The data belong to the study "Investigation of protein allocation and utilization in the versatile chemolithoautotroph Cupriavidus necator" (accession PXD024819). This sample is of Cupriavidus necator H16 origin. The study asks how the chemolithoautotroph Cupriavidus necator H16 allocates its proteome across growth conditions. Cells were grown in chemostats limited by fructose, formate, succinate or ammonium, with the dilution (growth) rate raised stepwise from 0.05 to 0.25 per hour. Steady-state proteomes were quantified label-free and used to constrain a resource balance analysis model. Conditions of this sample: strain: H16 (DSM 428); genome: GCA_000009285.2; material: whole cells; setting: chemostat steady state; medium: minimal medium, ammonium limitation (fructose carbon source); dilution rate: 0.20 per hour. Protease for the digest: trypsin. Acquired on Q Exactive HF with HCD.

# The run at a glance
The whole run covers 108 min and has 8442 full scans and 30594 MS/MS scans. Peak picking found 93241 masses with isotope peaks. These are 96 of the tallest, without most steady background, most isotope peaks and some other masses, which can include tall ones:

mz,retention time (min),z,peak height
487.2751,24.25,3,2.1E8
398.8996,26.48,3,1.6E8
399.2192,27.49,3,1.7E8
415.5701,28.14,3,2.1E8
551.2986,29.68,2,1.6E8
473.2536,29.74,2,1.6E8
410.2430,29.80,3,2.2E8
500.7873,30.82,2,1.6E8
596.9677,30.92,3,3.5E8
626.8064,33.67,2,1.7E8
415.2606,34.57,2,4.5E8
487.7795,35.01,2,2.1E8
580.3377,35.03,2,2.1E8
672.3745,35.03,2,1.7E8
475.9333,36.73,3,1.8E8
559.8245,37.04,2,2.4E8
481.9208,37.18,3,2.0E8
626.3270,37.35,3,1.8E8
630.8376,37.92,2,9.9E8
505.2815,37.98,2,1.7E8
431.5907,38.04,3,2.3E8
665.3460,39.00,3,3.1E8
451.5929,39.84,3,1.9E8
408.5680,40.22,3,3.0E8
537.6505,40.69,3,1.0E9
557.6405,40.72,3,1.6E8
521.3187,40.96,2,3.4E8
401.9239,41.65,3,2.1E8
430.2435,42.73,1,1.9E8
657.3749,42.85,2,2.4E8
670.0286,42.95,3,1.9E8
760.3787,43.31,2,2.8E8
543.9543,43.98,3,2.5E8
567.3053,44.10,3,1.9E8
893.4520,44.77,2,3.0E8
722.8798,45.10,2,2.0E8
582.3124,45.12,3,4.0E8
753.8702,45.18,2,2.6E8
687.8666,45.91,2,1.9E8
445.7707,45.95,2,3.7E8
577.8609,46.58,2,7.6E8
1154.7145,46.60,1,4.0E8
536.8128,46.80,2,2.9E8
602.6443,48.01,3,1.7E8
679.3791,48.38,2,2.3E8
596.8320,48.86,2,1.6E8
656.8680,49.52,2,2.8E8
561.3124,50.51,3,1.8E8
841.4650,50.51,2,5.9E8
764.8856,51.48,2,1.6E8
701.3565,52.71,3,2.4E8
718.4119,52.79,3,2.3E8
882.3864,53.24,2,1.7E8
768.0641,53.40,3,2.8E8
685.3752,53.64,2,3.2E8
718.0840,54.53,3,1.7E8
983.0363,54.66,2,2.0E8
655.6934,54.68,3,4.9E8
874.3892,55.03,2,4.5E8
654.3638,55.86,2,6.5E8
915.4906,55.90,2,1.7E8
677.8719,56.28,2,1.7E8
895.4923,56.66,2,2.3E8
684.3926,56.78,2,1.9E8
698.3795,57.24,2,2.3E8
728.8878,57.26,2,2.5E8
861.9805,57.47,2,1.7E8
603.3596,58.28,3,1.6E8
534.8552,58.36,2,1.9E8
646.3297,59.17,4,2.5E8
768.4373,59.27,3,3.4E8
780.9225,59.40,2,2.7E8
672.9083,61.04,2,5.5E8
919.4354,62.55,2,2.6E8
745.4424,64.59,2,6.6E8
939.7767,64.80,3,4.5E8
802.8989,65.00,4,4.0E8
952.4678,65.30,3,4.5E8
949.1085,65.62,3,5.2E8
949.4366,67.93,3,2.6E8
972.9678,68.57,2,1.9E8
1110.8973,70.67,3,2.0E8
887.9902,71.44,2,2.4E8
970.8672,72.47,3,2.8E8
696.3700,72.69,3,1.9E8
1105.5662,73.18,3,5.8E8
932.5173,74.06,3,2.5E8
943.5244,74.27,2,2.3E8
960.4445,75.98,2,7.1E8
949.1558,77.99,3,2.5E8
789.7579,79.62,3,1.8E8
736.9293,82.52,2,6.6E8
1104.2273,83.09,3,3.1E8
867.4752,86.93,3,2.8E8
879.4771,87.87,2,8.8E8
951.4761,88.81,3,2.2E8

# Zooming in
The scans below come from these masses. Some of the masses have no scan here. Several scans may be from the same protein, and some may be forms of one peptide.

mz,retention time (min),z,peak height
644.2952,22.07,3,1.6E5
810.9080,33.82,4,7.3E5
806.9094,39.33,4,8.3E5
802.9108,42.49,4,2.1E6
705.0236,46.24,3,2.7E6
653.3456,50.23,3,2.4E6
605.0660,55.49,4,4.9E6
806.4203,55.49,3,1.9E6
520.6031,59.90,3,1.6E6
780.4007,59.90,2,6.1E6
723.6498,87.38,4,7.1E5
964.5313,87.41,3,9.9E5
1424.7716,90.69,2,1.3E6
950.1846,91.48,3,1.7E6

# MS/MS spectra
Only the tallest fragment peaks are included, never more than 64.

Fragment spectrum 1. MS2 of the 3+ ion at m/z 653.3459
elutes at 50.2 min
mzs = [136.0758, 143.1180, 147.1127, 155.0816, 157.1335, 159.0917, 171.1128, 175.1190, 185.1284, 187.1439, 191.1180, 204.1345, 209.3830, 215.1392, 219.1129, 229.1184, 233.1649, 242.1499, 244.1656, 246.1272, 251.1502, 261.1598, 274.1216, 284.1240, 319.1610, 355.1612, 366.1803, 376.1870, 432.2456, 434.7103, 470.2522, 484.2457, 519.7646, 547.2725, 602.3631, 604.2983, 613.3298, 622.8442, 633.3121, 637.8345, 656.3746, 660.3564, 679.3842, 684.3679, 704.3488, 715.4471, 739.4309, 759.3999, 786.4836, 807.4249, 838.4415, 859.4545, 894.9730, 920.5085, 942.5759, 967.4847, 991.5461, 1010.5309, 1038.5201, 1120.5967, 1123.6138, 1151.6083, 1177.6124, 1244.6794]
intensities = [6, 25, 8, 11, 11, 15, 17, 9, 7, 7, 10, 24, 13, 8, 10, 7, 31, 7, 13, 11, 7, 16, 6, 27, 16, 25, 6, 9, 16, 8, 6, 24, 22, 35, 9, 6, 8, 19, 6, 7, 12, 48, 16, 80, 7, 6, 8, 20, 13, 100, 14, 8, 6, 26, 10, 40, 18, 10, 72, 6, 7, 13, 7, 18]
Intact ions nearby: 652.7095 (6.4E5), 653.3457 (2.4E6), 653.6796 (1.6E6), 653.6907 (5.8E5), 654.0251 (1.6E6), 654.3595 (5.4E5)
Labelled peaks:
  147.11 y1 +K
  204.13 y2 +G
  319.16 y3 +D
  432.25 y4 +L
  547.27 y5 +D
  660.36 y6 +I
  807.42 y7 +F
  920.51 y8 +I
  991.55 y9 +A
  1120.60 y10 +E
  1177.61 y11 +G
  637.83 y12++ +P
  613.33 b5
  684.37 b6 +A
  838.44 b8 +PG
  967.48 b9 +E
  484.25 b9++
  1038.52 b10 +A
  519.76 b10++
  1151.61 b11 +I
  191.12 b3-H2O++
  215.14 a2
  656.37 a6
  1010.53 a10
  1123.61 a11
  155.08 int(PG)
  157.13 int(AI-CO)
  185.13 int(AI)
  229.12 int(ID)
  233.16 int(IF-CO)
  261.16 int(IF)
  284.12 int(PGE)
  355.16 int(APGE)
  376.19 int(FID)
Top candidate: LERDVAPGEAIFIDLDGK (very high, 99%)
From: Amidophosphoribosyltransferase (purF, Q0K8I2)
Likely co-fragmented peptide: GLASLC(+57.02)IGGGMGVALAVERK [z=3] - b2 171.11, b3 242.15, y5 602.36, y6 715.45, y7 786.48, y9 942.58, y13 1244.68

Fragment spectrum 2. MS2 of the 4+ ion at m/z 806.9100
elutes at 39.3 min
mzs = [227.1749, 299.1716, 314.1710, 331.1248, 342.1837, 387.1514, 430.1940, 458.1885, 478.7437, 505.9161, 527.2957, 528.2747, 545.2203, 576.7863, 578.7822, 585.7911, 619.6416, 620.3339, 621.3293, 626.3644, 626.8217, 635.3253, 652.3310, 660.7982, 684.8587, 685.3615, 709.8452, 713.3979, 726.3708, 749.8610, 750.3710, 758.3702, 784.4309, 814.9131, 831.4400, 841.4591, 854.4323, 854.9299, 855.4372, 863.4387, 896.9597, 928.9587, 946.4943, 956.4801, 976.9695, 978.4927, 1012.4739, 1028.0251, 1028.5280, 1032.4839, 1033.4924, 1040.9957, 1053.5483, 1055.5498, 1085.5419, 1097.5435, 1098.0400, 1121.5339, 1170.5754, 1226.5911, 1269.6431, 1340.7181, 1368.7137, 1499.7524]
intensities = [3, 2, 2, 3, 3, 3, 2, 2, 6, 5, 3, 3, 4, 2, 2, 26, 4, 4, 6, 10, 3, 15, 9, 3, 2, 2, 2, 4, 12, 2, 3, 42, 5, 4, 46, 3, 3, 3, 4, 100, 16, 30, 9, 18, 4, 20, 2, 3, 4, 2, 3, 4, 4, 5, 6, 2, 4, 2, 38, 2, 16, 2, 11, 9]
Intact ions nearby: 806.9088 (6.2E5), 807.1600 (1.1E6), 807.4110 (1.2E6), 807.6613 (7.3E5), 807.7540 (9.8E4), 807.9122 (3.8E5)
Labelled peaks:
  652.33 y12++
  709.85 y13++ +D
  758.37 y14++ +P
  505.92 y14+++
  814.91 y15++ +I
  863.44 y16++ +P
  928.96 y17++ +M
  619.64 y17+++
  978.49 y18++ +V
  1028.03 y19++ +V
  1085.54 y20++ +D
  527.30 b4
  626.36 b5 +V
  713.40 b6 +S
  784.43 b7 +A
  841.46 b8 +G
  956.48 b9 +D
  478.74 b9++
  1055.55 b10 +V
  528.27 b10++
  1170.58 b11 +D
  585.79 b11++
  1269.64 b12 +V
  635.33 b12++
  1368.71 b13 +V
  684.86 b13++
  1499.75 b14 +M
  620.33 y12-CH4SO++
  726.37 y14-CH4SO++
  749.86 y14-NH3++
  831.44 y16-CH4SO++
  854.43 y16-H2O++
  854.93 y16-NH3++
  896.96 y17-CH4SO++
  946.49 y18-CH4SO++
  1053.55 y20-CH4SO++
  576.79 b11-H2O++
  1340.72 a13
  299.17 int(QVA)
  314.17 int(VDV)
  331.12 int(SAGD)
  342.18 int(MPI)
  387.15 int(GDVD)
  685.36 b13++ isotope
  855.44 y16-NH3++ isotope
  1028.53 y19++ isotope
Top candidate: IRQEVSAGDVDVVMPIPDSSRPAAM(+15.99)QVANR (very high, 99%)
From: Amidophosphoribosyltransferase (purF, Q0K8I2)

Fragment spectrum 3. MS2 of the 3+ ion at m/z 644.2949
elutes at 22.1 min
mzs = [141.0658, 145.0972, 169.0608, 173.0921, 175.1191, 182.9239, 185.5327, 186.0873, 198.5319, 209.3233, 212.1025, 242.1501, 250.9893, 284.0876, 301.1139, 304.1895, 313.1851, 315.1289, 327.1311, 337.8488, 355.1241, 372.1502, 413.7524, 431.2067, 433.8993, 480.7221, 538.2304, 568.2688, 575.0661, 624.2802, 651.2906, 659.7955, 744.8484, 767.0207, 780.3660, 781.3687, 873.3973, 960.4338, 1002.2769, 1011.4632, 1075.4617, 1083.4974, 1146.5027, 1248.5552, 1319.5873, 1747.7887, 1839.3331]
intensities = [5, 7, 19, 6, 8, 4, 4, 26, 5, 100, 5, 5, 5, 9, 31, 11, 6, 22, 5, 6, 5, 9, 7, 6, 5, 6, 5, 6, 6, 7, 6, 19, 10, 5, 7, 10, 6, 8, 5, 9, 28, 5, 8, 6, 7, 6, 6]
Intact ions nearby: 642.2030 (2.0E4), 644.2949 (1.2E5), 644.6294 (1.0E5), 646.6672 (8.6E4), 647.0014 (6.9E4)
Labelled peaks:
  431.21 y3 +M(+15.99)HK
  568.27 y4 +H
  960.43 y8
  480.72 y8++
  1075.46 y9 +N(+0.98)
  538.23 y9++
  1146.50 y10 +A
  624.28 y11++ +T
  659.80 y12++ +A
  744.85 y14++ +GI
  780.37 y15++ +A
  873.40 y17++ +DA
  186.09 b2 +GQ
  301.11 b3 +D
  372.15 b4 +A
  1011.46 y9-CH4SO
  169.06 b2-NH3
  284.09 b3-NH3
  355.12 b4-NH3
  145.10 int(AT-CO)
  173.09 int(AT)
  242.15 int(AGI)
  313.19 int(AAGI)
  315.13 int(QDA)
Top candidate: GQDAAGIATAN(+0.98)GSTFHM(+15.99)HK (very high, 99%)
From: Amidophosphoribosyltransferase (purF, Q0K8I2)

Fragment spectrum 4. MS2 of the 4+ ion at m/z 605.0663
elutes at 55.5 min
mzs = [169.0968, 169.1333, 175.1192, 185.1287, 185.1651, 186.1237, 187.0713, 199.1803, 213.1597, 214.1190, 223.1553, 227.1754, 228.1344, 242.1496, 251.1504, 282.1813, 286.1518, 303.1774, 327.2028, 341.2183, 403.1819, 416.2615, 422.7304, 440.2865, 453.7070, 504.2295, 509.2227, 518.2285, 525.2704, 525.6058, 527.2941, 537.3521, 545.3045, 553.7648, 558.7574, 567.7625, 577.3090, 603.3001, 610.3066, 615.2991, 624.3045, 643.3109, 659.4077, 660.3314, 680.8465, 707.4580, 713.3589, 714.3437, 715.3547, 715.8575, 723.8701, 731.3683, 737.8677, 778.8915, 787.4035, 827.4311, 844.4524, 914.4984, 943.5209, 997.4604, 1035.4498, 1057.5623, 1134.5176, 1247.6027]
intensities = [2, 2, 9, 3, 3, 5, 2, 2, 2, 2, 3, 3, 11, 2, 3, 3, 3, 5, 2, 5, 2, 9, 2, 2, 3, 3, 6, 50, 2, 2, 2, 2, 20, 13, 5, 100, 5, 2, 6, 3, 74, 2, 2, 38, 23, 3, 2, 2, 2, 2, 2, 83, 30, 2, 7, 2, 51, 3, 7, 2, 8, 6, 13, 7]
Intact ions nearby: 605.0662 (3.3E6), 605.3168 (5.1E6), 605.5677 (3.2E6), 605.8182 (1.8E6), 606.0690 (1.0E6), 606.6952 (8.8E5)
Labelled peaks:
  175.12 y1 +R
  303.18 y2 +Q
  416.26 y3 +L
  545.30 y4 +E
  660.33 y5 +D
  731.37 y6 +A
  844.45 y7 +L
  422.73 y7++
  943.52 y8 +V
  1057.56 y9 +N
  251.15 b2 +HI
  603.30 b5 +NTH
  403.18 b7++ +SD
  453.71 b8++ +T
  1035.45 b9 +E
  518.23 b9++
  1134.52 b10 +V
  567.76 b10++
  1247.60 b11 +L
  624.30 b11++
  680.85 b12++ +L
  737.87 b13++ +N
  787.40 b14++ +V
  525.27 b14+++
  286.15 y2-NH3
  527.29 y4-H2O
  643.31 y5-NH3
  713.36 y6-H2O
  714.34 y6-NH3
  827.43 y7-NH3
  577.31 y10-NH3++
  509.22 b9-H2O++
  558.76 b10-H2O++
  615.30 b11-H2O++
  778.89 b14-NH3++
  223.16 a2
  185.13 int(LA)
  185.17 int(VL-CO)
  186.12 int(NV-CO)
  187.07 int(AD)
  199.18 int(LL-CO)
  213.16 int(VL)
  214.12 int(NV)
  227.18 int(LL)
  228.13 int(IN)
  242.15 int(LQ)
  327.20 int(LNV)
  341.22 int(LLN)
  440.29 int(VLLN)
  525.61 b14+++ isotope
Top candidate: HINTHSDTEVLLNVLADELQR (very high, 99%)
From: Amidophosphoribosyltransferase (purF, Q0K8I2)

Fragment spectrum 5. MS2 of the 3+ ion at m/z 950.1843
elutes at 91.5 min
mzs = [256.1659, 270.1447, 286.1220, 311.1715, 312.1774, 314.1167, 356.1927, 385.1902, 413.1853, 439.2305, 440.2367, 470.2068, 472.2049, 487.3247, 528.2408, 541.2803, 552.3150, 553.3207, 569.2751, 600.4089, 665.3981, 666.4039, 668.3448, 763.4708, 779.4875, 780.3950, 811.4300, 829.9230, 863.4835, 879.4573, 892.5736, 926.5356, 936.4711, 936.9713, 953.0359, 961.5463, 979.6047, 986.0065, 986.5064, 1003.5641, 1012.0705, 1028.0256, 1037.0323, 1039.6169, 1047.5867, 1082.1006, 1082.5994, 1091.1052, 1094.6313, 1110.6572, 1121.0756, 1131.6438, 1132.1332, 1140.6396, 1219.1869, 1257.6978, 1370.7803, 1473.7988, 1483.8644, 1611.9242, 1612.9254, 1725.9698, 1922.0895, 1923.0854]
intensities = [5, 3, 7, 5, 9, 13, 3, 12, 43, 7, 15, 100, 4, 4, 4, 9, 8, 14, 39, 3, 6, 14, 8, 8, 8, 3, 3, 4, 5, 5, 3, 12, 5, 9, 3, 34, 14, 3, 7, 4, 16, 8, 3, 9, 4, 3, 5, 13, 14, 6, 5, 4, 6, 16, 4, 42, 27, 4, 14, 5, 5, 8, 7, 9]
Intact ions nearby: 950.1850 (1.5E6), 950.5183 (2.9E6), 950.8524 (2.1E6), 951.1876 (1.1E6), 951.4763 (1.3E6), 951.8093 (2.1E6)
Labelled peaks:
  312.18 y2 +HR
  440.24 y3 +Q
  553.32 y4 +L
  666.40 y5 +L
  779.49 y6 +L
  892.57 y7 +L
  979.60 y8 +S
  1094.63 y9 +D
  1257.70 y10 +Y
  1370.78 y11 +I
  1483.86 y12 +L
  1611.92 y13 +Q
  1725.97 y14 +N
  863.48 y14++
  1922.09 y16 +PV
  961.55 y16++
  1012.07 y17++ +T
  1047.59 y18++ +A
  1091.11 y19++ +S
  1140.64 y20++ +V
  314.12 b3 +C(+39.99)GI
  413.19 b4 +V
  470.21 b5 +G
  569.28 b6 +V
  668.34 b7 +V
  953.04 y16-NH3++
  1003.56 y17-NH3++
  1082.10 y19-H2O++
  1082.60 y19-NH3++
  1131.64 y20-H2O++
  1132.13 y20-NH3++
  286.12 a3
  385.19 a4
  541.28 a6
  256.17 int(VGV)
  270.14 int(ATP)
  311.17 int(PVN)
  356.19 int(NQL)
  439.23 int(PVNQ)
  552.32 int(PVNQL)
  665.40 int(PVNQLI)
  1612.93 y13 isotope
  1923.09 y16 isotope
Top candidate: C(+39.99)GIVGVVSATPVNQLIYDSLLLLQHR (moderate, 70%)
From: Amidophosphoribosyltransferase (purF, Q0K8I2), if the peptide is right

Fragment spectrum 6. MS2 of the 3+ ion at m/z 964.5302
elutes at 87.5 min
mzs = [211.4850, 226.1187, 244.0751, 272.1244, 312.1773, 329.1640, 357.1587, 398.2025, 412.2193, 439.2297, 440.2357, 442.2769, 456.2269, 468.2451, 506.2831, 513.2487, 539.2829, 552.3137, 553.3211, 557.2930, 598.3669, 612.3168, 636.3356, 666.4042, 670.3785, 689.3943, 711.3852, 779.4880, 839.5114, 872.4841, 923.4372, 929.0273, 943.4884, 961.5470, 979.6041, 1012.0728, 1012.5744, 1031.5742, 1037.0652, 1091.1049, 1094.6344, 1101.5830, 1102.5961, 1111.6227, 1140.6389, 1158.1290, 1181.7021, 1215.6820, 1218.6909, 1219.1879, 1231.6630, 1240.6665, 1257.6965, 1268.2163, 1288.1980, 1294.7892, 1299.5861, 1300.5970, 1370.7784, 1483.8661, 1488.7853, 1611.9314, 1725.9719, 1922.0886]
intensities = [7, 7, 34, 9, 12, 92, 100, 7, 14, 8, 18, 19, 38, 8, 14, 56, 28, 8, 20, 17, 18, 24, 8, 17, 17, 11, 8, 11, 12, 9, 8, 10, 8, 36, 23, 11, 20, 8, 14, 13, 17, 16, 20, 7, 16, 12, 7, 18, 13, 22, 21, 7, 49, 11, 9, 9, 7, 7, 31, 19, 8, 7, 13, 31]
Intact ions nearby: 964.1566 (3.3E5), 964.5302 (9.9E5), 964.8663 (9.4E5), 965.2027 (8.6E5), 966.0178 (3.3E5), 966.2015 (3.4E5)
Labelled peaks:
  312.18 y2 +HR
  440.24 y3 +Q
  553.32 y4 +L
  666.40 y5 +L
  779.49 y6 +L
  979.60 y8 +SL
  1094.63 y9 +D
  1257.70 y10 +Y
  1370.78 y11 +I
  1483.87 y12 +L
  1611.93 y13 +Q
  1725.97 y14 +N
  1922.09 y16 +PV
  961.55 y16++
  1012.07 y17++ +T
  1091.10 y19++ +SA
  1140.64 y20++ +V
  1218.69 y22++ +GV
  1268.22 y23++ +V
  244.08 b2 +(+26.02)-C(+57.02)G
  357.16 b3 +I
  456.23 b4 +V
  513.25 b5 +G
  612.32 b6 +V
  711.39 b7 +V
  1240.67 y10-NH3
  329.16 a3
  412.22 int(TPVN)
  439.23 int(PVNQ)
  552.31 int(PVNQL)
  1012.57 y17++ isotope
  1219.19 y22++ isotope
Top candidate: (+26.02)-C(+57.02)GIVGVVSATPVNQLIYDSLLLLQHR (high, 90%)
From: Amidophosphoribosyltransferase (purF, Q0K8I2)

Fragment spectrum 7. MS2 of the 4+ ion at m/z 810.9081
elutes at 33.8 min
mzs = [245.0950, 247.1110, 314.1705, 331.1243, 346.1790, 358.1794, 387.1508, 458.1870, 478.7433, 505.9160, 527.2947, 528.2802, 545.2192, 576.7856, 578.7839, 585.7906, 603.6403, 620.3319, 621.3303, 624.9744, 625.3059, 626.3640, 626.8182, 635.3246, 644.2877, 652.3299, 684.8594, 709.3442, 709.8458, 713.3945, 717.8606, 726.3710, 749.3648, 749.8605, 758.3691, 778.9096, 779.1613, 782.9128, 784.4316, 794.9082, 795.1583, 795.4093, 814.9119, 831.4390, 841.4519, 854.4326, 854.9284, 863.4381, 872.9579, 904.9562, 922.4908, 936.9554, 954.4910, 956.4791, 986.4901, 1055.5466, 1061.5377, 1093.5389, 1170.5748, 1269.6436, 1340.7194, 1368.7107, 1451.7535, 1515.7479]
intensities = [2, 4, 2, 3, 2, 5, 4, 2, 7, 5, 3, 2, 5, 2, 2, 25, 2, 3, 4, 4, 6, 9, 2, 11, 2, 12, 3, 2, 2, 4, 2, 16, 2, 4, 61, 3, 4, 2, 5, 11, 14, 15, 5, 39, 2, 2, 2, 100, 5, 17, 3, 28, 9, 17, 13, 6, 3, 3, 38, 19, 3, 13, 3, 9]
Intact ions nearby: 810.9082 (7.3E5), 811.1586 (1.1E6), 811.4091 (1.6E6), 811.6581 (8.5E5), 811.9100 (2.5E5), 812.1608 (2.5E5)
Against scan 2, this peptide measures about 15.99 Da heavier. The peaks in common include scan 2's b12, b12++, b13, b13++, y12++, y13++, y14+++ and y15++. Shifted by that mass, divided by the ion's charge: scan 2's b14 to 1515.75, y17++ to 936.96, y17+++ to 624.97, y18++ to 986.49, y20++ to 1093.54.
Labelled peaks:
  652.33 y12++
  709.85 y13++ +D
  505.92 y14+++ +P
  814.91 y15++ +I
  936.96 y17++ +M(+15.99)P
  624.97 y17+++
  986.49 y18++ +V
  1093.54 y20++ +DV
  527.29 b4
  626.36 b5 +V
  713.39 b6 +S
  784.43 b7 +A
  841.45 b8 +G
  956.48 b9 +D
  478.74 b9++
  1055.55 b10 +V
  528.28 b10++
  1170.57 b11 +D
  585.79 b11++
  1269.64 b12 +V
  635.32 b12++
  1368.71 b13 +V
  684.86 b13++
  1515.75 b14 +M(+15.99)
  863.44 b16++ +PI
  620.33 y12-CH4SO++
  782.91 y15-CH4SO++
  904.96 y17-CH4SO++
  954.49 y18-CH4SO++
  1061.54 y20-CH4SO++
  576.79 b11-H2O++
  626.82 b12-NH3++
  1451.75 b14-CH4SO
  749.36 b14-H2O++
  749.86 b14-NH3++
  854.43 b16-H2O++
  854.93 b16-NH3++
  1340.72 a13
  794.91 prec-CH4SO++++
  245.10 int(M(+15.99)P)
  247.11 int(VM(+15.99))
  314.17 int(VDV)
  331.12 int(SAGD)
  346.18 int(VVM(+15.99))
  358.18 int(M(+15.99)PI)
  387.15 int(GDVD)
  625.31 y17+++ isotope
  795.16 prec-CH4SO++++ isotope
  795.41 prec-CH4SO++++ 2nd isotope
Top candidate: IRQEVSAGDVDVVM(+15.99)PIPDSSRPAAM(+15.99)QVANR (very high, 99%)
From: Amidophosphoribosyltransferase (purF, Q0K8I2)

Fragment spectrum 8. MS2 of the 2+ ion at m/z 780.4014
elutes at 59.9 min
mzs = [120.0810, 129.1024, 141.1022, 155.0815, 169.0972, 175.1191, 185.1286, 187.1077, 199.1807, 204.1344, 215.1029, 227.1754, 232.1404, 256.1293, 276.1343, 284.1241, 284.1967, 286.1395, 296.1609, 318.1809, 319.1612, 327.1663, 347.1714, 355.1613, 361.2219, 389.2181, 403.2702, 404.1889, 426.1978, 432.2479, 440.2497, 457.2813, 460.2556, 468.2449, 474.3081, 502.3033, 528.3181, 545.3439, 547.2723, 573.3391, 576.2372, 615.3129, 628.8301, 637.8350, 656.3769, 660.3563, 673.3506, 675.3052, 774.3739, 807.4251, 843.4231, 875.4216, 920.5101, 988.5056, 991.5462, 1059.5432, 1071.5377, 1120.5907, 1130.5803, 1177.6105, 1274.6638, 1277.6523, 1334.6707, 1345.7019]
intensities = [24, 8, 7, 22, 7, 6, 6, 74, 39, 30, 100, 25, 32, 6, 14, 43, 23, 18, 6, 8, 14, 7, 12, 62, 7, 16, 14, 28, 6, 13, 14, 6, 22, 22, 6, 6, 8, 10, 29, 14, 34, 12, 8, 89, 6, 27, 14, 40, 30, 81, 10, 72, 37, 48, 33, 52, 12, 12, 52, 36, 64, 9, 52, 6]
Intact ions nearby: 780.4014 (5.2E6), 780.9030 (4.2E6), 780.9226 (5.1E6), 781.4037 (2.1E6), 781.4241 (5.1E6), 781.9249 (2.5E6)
Relative to scan 1, this peptide measures about 398.23 Da lighter. Recurring here: that scan's y5, y6, y7, y8, y9, y10, y11 and y12++. Moved by the same mass: that scan's b5 to 215.10 (b2 here), b6 to 286.14 (b3 here).
Labelled peaks:
  204.13 y2 +GK
  319.16 y3 +D
  432.25 y4 +L
  547.27 y5 +D
  660.36 y6 +I
  807.43 y7 +F
  920.51 y8 +I
  991.55 y9 +A
  1120.59 y10 +E
  1177.61 y11 +G
  1274.66 y12 +P
  637.84 y12++
  1345.70 y13 +A
  673.35 y13++
  215.10 b2 +DV
  286.14 b3 +A
  129.10 y1-H2O
  628.83 y12-H2O++
  187.11 a2
  141.10 int(AP-CO)
  155.08 int(PG)
  169.10 int(AP)
  185.13 int(AI)
  284.12 int(PGE)
  355.16 int(APGE)
  468.24 int(PGEAI)
  615.31 int(PGEAIF)
  120.08 F immonium
Top candidate: DVAPGEAIFIDLDGK (very high, 99%)
From: Amidophosphoribosyltransferase (purF, Q0K8I2)
Likely co-fragmented peptide: ILGFAALTVVGDGDGR [z=2] - y1 175.12, b2 227.18, y2 232.14, b3 284.20, y4 404.19, b5 502.30, b6 573.34, y6 576.24, y7 675.31, y8 774.37, y9 875.42, y10 988.51, y11 1059.54, y12 1130.58, y13 1277.65, y14 1334.67

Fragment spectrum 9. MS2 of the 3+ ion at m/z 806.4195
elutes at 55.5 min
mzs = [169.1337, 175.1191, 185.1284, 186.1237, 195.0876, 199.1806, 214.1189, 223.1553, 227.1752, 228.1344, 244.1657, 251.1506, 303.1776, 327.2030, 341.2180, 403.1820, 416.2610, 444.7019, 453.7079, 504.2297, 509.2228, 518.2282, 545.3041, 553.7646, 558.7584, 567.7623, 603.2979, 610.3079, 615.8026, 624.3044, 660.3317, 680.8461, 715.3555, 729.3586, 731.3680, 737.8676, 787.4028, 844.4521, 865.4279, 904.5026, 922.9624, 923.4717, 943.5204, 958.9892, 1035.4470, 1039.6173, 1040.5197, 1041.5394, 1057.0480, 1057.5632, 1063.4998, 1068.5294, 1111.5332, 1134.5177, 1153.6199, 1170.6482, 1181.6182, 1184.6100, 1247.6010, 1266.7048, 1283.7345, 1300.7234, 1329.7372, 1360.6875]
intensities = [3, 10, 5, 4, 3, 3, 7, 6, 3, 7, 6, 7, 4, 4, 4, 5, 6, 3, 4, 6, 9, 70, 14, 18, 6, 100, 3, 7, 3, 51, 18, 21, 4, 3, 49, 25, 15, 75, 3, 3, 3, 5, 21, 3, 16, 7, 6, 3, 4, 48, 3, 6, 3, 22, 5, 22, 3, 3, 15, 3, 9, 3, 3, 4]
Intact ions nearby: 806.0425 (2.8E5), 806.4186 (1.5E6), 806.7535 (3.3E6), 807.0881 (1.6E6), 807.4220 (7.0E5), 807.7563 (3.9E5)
The same neutral mass as scan 4, at another charge and at about the same time. Recurring here: that scan's y2, y3, y4, y5, y6, y7, y8 and y9.
Labelled peaks:
  175.12 y1 +R
  303.18 y2 +Q
  416.26 y3 +L
  545.30 y4 +E
  660.33 y5 +D
  731.37 y6 +A
  844.45 y7 +L
  943.52 y8 +V
  1057.56 y9 +N
  1170.65 y10 +L
  1283.73 y11 +L
  251.15 b2 +HI
  603.30 b5 +NTH
  403.18 b7++ +SD
  453.71 b8++ +T
  1035.45 b9 +E
  518.23 b9++
  1134.52 b10 +V
  567.76 b10++
  1247.60 b11 +L
  624.30 b11++
  1360.69 b12 +L
  680.85 b12++
  737.87 b13++ +N
  787.40 b14++ +V
  1153.62 y10-NH3
  1266.70 y11-NH3
  444.70 b8-H2O++
  509.22 b9-H2O++
  558.76 b10-H2O++
  729.36 b13-NH3++
  223.16 a2
  185.13 int(LA)
  186.12 int(NV-CO)
  199.18 int(LL-CO)
  214.12 int(NV)
  227.18 int(LL)
  228.13 int(IN)
  327.20 int(LNV)
  341.22 int(LLN)
Top candidate: HINTHSDTEVLLNVLADELQR (very high, 99%)
From: Amidophosphoribosyltransferase (purF, Q0K8I2)

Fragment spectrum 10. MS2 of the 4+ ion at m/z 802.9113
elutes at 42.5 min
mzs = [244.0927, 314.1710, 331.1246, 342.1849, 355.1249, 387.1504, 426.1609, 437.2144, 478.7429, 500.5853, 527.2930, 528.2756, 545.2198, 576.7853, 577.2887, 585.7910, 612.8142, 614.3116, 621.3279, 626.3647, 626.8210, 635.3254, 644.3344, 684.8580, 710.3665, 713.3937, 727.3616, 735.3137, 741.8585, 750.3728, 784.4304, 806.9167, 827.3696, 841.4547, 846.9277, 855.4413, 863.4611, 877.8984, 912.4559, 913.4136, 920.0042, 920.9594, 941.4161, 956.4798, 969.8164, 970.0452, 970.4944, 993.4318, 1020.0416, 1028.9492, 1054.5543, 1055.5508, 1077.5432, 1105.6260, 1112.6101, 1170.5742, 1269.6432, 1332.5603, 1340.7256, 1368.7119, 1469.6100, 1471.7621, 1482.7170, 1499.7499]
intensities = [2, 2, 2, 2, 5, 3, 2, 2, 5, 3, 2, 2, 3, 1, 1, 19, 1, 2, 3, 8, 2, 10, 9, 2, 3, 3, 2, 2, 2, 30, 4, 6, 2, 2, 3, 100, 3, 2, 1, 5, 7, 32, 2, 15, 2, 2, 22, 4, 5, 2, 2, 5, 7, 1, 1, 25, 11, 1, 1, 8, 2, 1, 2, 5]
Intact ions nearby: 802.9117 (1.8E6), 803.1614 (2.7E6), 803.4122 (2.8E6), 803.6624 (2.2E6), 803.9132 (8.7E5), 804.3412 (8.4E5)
Relative to scan 2, this peptide measures about 15.99 Da lighter. The peaks in common include scan 2's b10++, b11, b11++, b12, b12++, b13, b13++ and b14. Moved by the same mass, divided by the ion's charge: that scan's y12++ to 644.33, y14+++ to 500.59, y15++ to 806.92, y17++ to 920.96, y17+++ to 614.31.
Labelled peaks:
  644.33 y12++
  500.59 y14+++ +PD
  806.92 y15++ +I
  920.96 y17++ +MP
  614.31 y17+++
  970.49 y18++ +V
  1077.54 y20++ +DV
  527.29 b4
  626.36 b5 +V
  713.39 b6 +S
  784.43 b7 +A
  841.45 b8 +G
  956.48 b9 +D
  478.74 b9++
  1055.55 b10 +V
  528.28 b10++
  1170.57 b11 +D
  585.79 b11++
  1269.64 b12 +V
  635.33 b12++
  1368.71 b13 +V
  684.86 b13++
  1499.75 b14 +M
  750.37 b14++
  855.44 b16++ +PI
  912.46 y17-NH3++
  576.79 b11-H2O++
  1482.72 b14-NH3
  741.86 b14-NH3++
  846.93 b16-NH3++
  1340.73 a13
  1471.76 a14
  244.09 int(AGD)
  314.17 int(VDV)
  331.12 int(SAGD)
  342.18 int(MPI)
  387.15 int(GDVD)
  577.29 b11-H2O++ isotope
Top candidate: IRQEVSAGDVDVVMPIPDSSRPAAMQVANR (high, 90%)
From: Amidophosphoribosyltransferase (purF, Q0K8I2)

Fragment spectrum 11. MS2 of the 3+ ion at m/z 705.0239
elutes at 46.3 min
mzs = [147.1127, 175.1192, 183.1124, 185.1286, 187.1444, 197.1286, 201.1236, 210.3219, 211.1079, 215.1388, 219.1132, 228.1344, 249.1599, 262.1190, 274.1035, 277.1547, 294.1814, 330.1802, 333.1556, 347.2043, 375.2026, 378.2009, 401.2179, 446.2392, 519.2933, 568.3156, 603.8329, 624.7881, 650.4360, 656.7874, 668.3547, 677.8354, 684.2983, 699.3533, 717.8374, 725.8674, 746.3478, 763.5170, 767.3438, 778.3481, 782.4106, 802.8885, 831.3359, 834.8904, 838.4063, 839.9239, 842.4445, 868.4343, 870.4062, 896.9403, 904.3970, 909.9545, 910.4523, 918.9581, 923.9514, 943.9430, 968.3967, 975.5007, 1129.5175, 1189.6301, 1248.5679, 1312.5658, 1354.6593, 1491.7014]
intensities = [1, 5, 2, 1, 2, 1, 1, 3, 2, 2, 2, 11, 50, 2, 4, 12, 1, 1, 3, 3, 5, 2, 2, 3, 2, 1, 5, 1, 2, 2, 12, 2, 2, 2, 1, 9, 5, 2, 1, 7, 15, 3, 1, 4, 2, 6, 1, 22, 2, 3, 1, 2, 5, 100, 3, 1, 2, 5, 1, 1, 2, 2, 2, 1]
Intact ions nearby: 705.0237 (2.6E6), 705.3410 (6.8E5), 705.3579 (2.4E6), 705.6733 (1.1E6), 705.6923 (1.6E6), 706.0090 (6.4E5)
Labelled peaks:
  175.12 y1 +R
  347.20 y3 +TA
  568.32 y9++
  603.83 y10++ +A
  668.35 y11++ +E
  725.87 y12++ +D
  782.41 y13++ +I
  839.92 y14++ +D
  868.43 y15++ +G
  918.96 y16++ +T
  975.50 y17++ +I
  277.15 b2 +YI
  378.20 b3 +T
  330.18 y3-NH3
  842.44 y7-NH3
  1189.63 y10-NH3
  909.95 y16-H2O++
  910.45 y16-NH3++
  249.16 a2
  699.35 prec-NH3+++
  187.14 int(IT-CO)
  197.13 int(IT-H2O)
  215.14 int(IT)
  228.13 int(LN)
  274.10 int(TGD)
Top candidate: YITGDIDEAYLNRLETAR (very high, 99%)
From: Amidophosphoribosyltransferase (purF, Q0K8I2)

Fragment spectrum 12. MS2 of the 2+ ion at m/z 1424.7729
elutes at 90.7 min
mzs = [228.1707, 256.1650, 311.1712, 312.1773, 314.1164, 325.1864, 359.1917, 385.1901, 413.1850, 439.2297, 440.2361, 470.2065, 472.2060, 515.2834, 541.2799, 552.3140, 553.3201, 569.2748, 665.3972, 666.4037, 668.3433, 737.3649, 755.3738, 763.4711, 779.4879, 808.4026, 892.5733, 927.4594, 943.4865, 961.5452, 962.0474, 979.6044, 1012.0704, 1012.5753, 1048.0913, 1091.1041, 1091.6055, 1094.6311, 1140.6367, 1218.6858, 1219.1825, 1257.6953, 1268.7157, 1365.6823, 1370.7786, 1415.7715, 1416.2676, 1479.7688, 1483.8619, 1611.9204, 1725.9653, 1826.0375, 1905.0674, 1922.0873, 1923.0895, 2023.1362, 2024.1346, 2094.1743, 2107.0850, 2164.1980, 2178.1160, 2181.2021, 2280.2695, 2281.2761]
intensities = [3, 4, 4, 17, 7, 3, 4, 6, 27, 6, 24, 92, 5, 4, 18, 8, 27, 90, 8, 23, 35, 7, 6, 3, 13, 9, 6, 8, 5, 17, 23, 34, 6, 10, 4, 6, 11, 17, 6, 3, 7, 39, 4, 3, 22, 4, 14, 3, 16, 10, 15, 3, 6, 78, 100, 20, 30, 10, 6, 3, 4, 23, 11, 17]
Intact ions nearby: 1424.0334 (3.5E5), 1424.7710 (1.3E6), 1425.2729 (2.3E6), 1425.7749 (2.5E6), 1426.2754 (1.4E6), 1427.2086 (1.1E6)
Compared with scan 6, this peptide measures about 43.04 Da lighter. Shared peaks include scan 6's y13, y14, y16, y16++, y17++, y19++, y20++ and y22++. Moved by the same mass: scan 6's b3 to 314.12, b4 to 413.19, b5 to 470.21, b6 to 569.27, b7 to 668.34.
Labelled peaks:
  312.18 y2 +HR
  440.24 y3 +Q
  553.32 y4 +L
  666.40 y5 +L
  779.49 y6 +L
  892.57 y7 +L
  979.60 y8 +S
  1094.63 y9 +D
  1257.70 y10 +Y
  1370.78 y11 +I
  1483.86 y12 +L
  1611.92 y13 +Q
  1725.97 y14 +N
  1922.09 y16 +PV
  961.55 y16++
  2023.14 y17 +T
  1012.07 y17++
  2094.17 y18 +A
  2181.20 y19 +S
  1091.10 y19++
  2280.27 y20 +V
  1140.64 y20++
  1218.69 y22++ +GV
  314.12 b3 +C(+39.99)GI
  413.19 b4 +V
  470.21 b5 +G
  569.27 b6 +V
  668.34 b7 +V
  755.37 b8 +S
  927.46 b10 +AT
  1365.68 b14
  1905.07 y16-NH3
  737.36 b8-H2O
  808.40 b9-H2O
  385.19 a4
  541.28 a6
  1415.77 prec-H2O++
  1416.27 prec-NH3++
  256.17 int(VGV)
  311.17 int(PVN)
  359.19 int(VSAT)
  439.23 int(PVNQ)
  552.31 int(PVNQL)
  665.40 int(PVNQLI)
  962.05 y16++ isotope
  1012.58 y17++ isotope
  1091.61 y19++ isotope
  1219.18 y22++ isotope
  1923.09 y16 isotope
  2024.13 y17 isotope
  2281.28 y20 isotope
Top candidate: C(+39.99)GIVGVVSATPVNQLIYDSLLLLQHR (moderate, 70%)
From: Amidophosphoribosyltransferase (purF, Q0K8I2), if the peptide is right

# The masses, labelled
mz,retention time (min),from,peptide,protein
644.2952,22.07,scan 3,GQDAAGIATAN(+0.98)GSTFHM(+15.99)HK,purF
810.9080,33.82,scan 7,IRQEVSAGDVDVVM(+15.99)PIPDSSRPAAM(+15.99)QVANR,purF
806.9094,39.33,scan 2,IRQEVSAGDVDVVMPIPDSSRPAAM(+15.99)QVANR,purF
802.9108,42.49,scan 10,IRQEVSAGDVDVVMPIPDSSRPAAMQVANR,purF
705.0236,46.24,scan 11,YITGDIDEAYLNRLETAR,purF
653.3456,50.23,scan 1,LERDVAPGEAIFIDLDGK,purF
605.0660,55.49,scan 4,HINTHSDTEVLLNVLADELQR,purF
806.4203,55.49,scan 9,HINTHSDTEVLLNVLADELQR,purF
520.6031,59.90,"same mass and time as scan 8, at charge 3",DVAPGEAIFIDLDGK,purF
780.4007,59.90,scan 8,DVAPGEAIFIDLDGK,purF
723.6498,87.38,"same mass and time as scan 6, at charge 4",(+26.02)-C(+57.02)GIVGVVSATPVNQLIYDSLLLLQHR,purF
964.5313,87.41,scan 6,(+26.02)-C(+57.02)GIVGVVSATPVNQLIYDSLLLLQHR,purF
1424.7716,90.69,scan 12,C(+39.99)GIVGVVSATPVNQLIYDSLLLLQHR (uncertain),"purF, if the peptide is right"
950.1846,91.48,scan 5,C(+39.99)GIVGVVSATPVNQLIYDSLLLLQHR (uncertain),"purF, if the peptide is right"

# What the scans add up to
- Scans 1, 2, 3, 4, 6, 7, 8, 9, 10 and 11: 7 peptides of Amidophosphoribosyltransferase (purF, Q0K8I2). These scans cover residues 2-46, 122-142, 221-238, 287-316 and 466-483 of its 509 residues. Scans 5 and 12 may belong here too.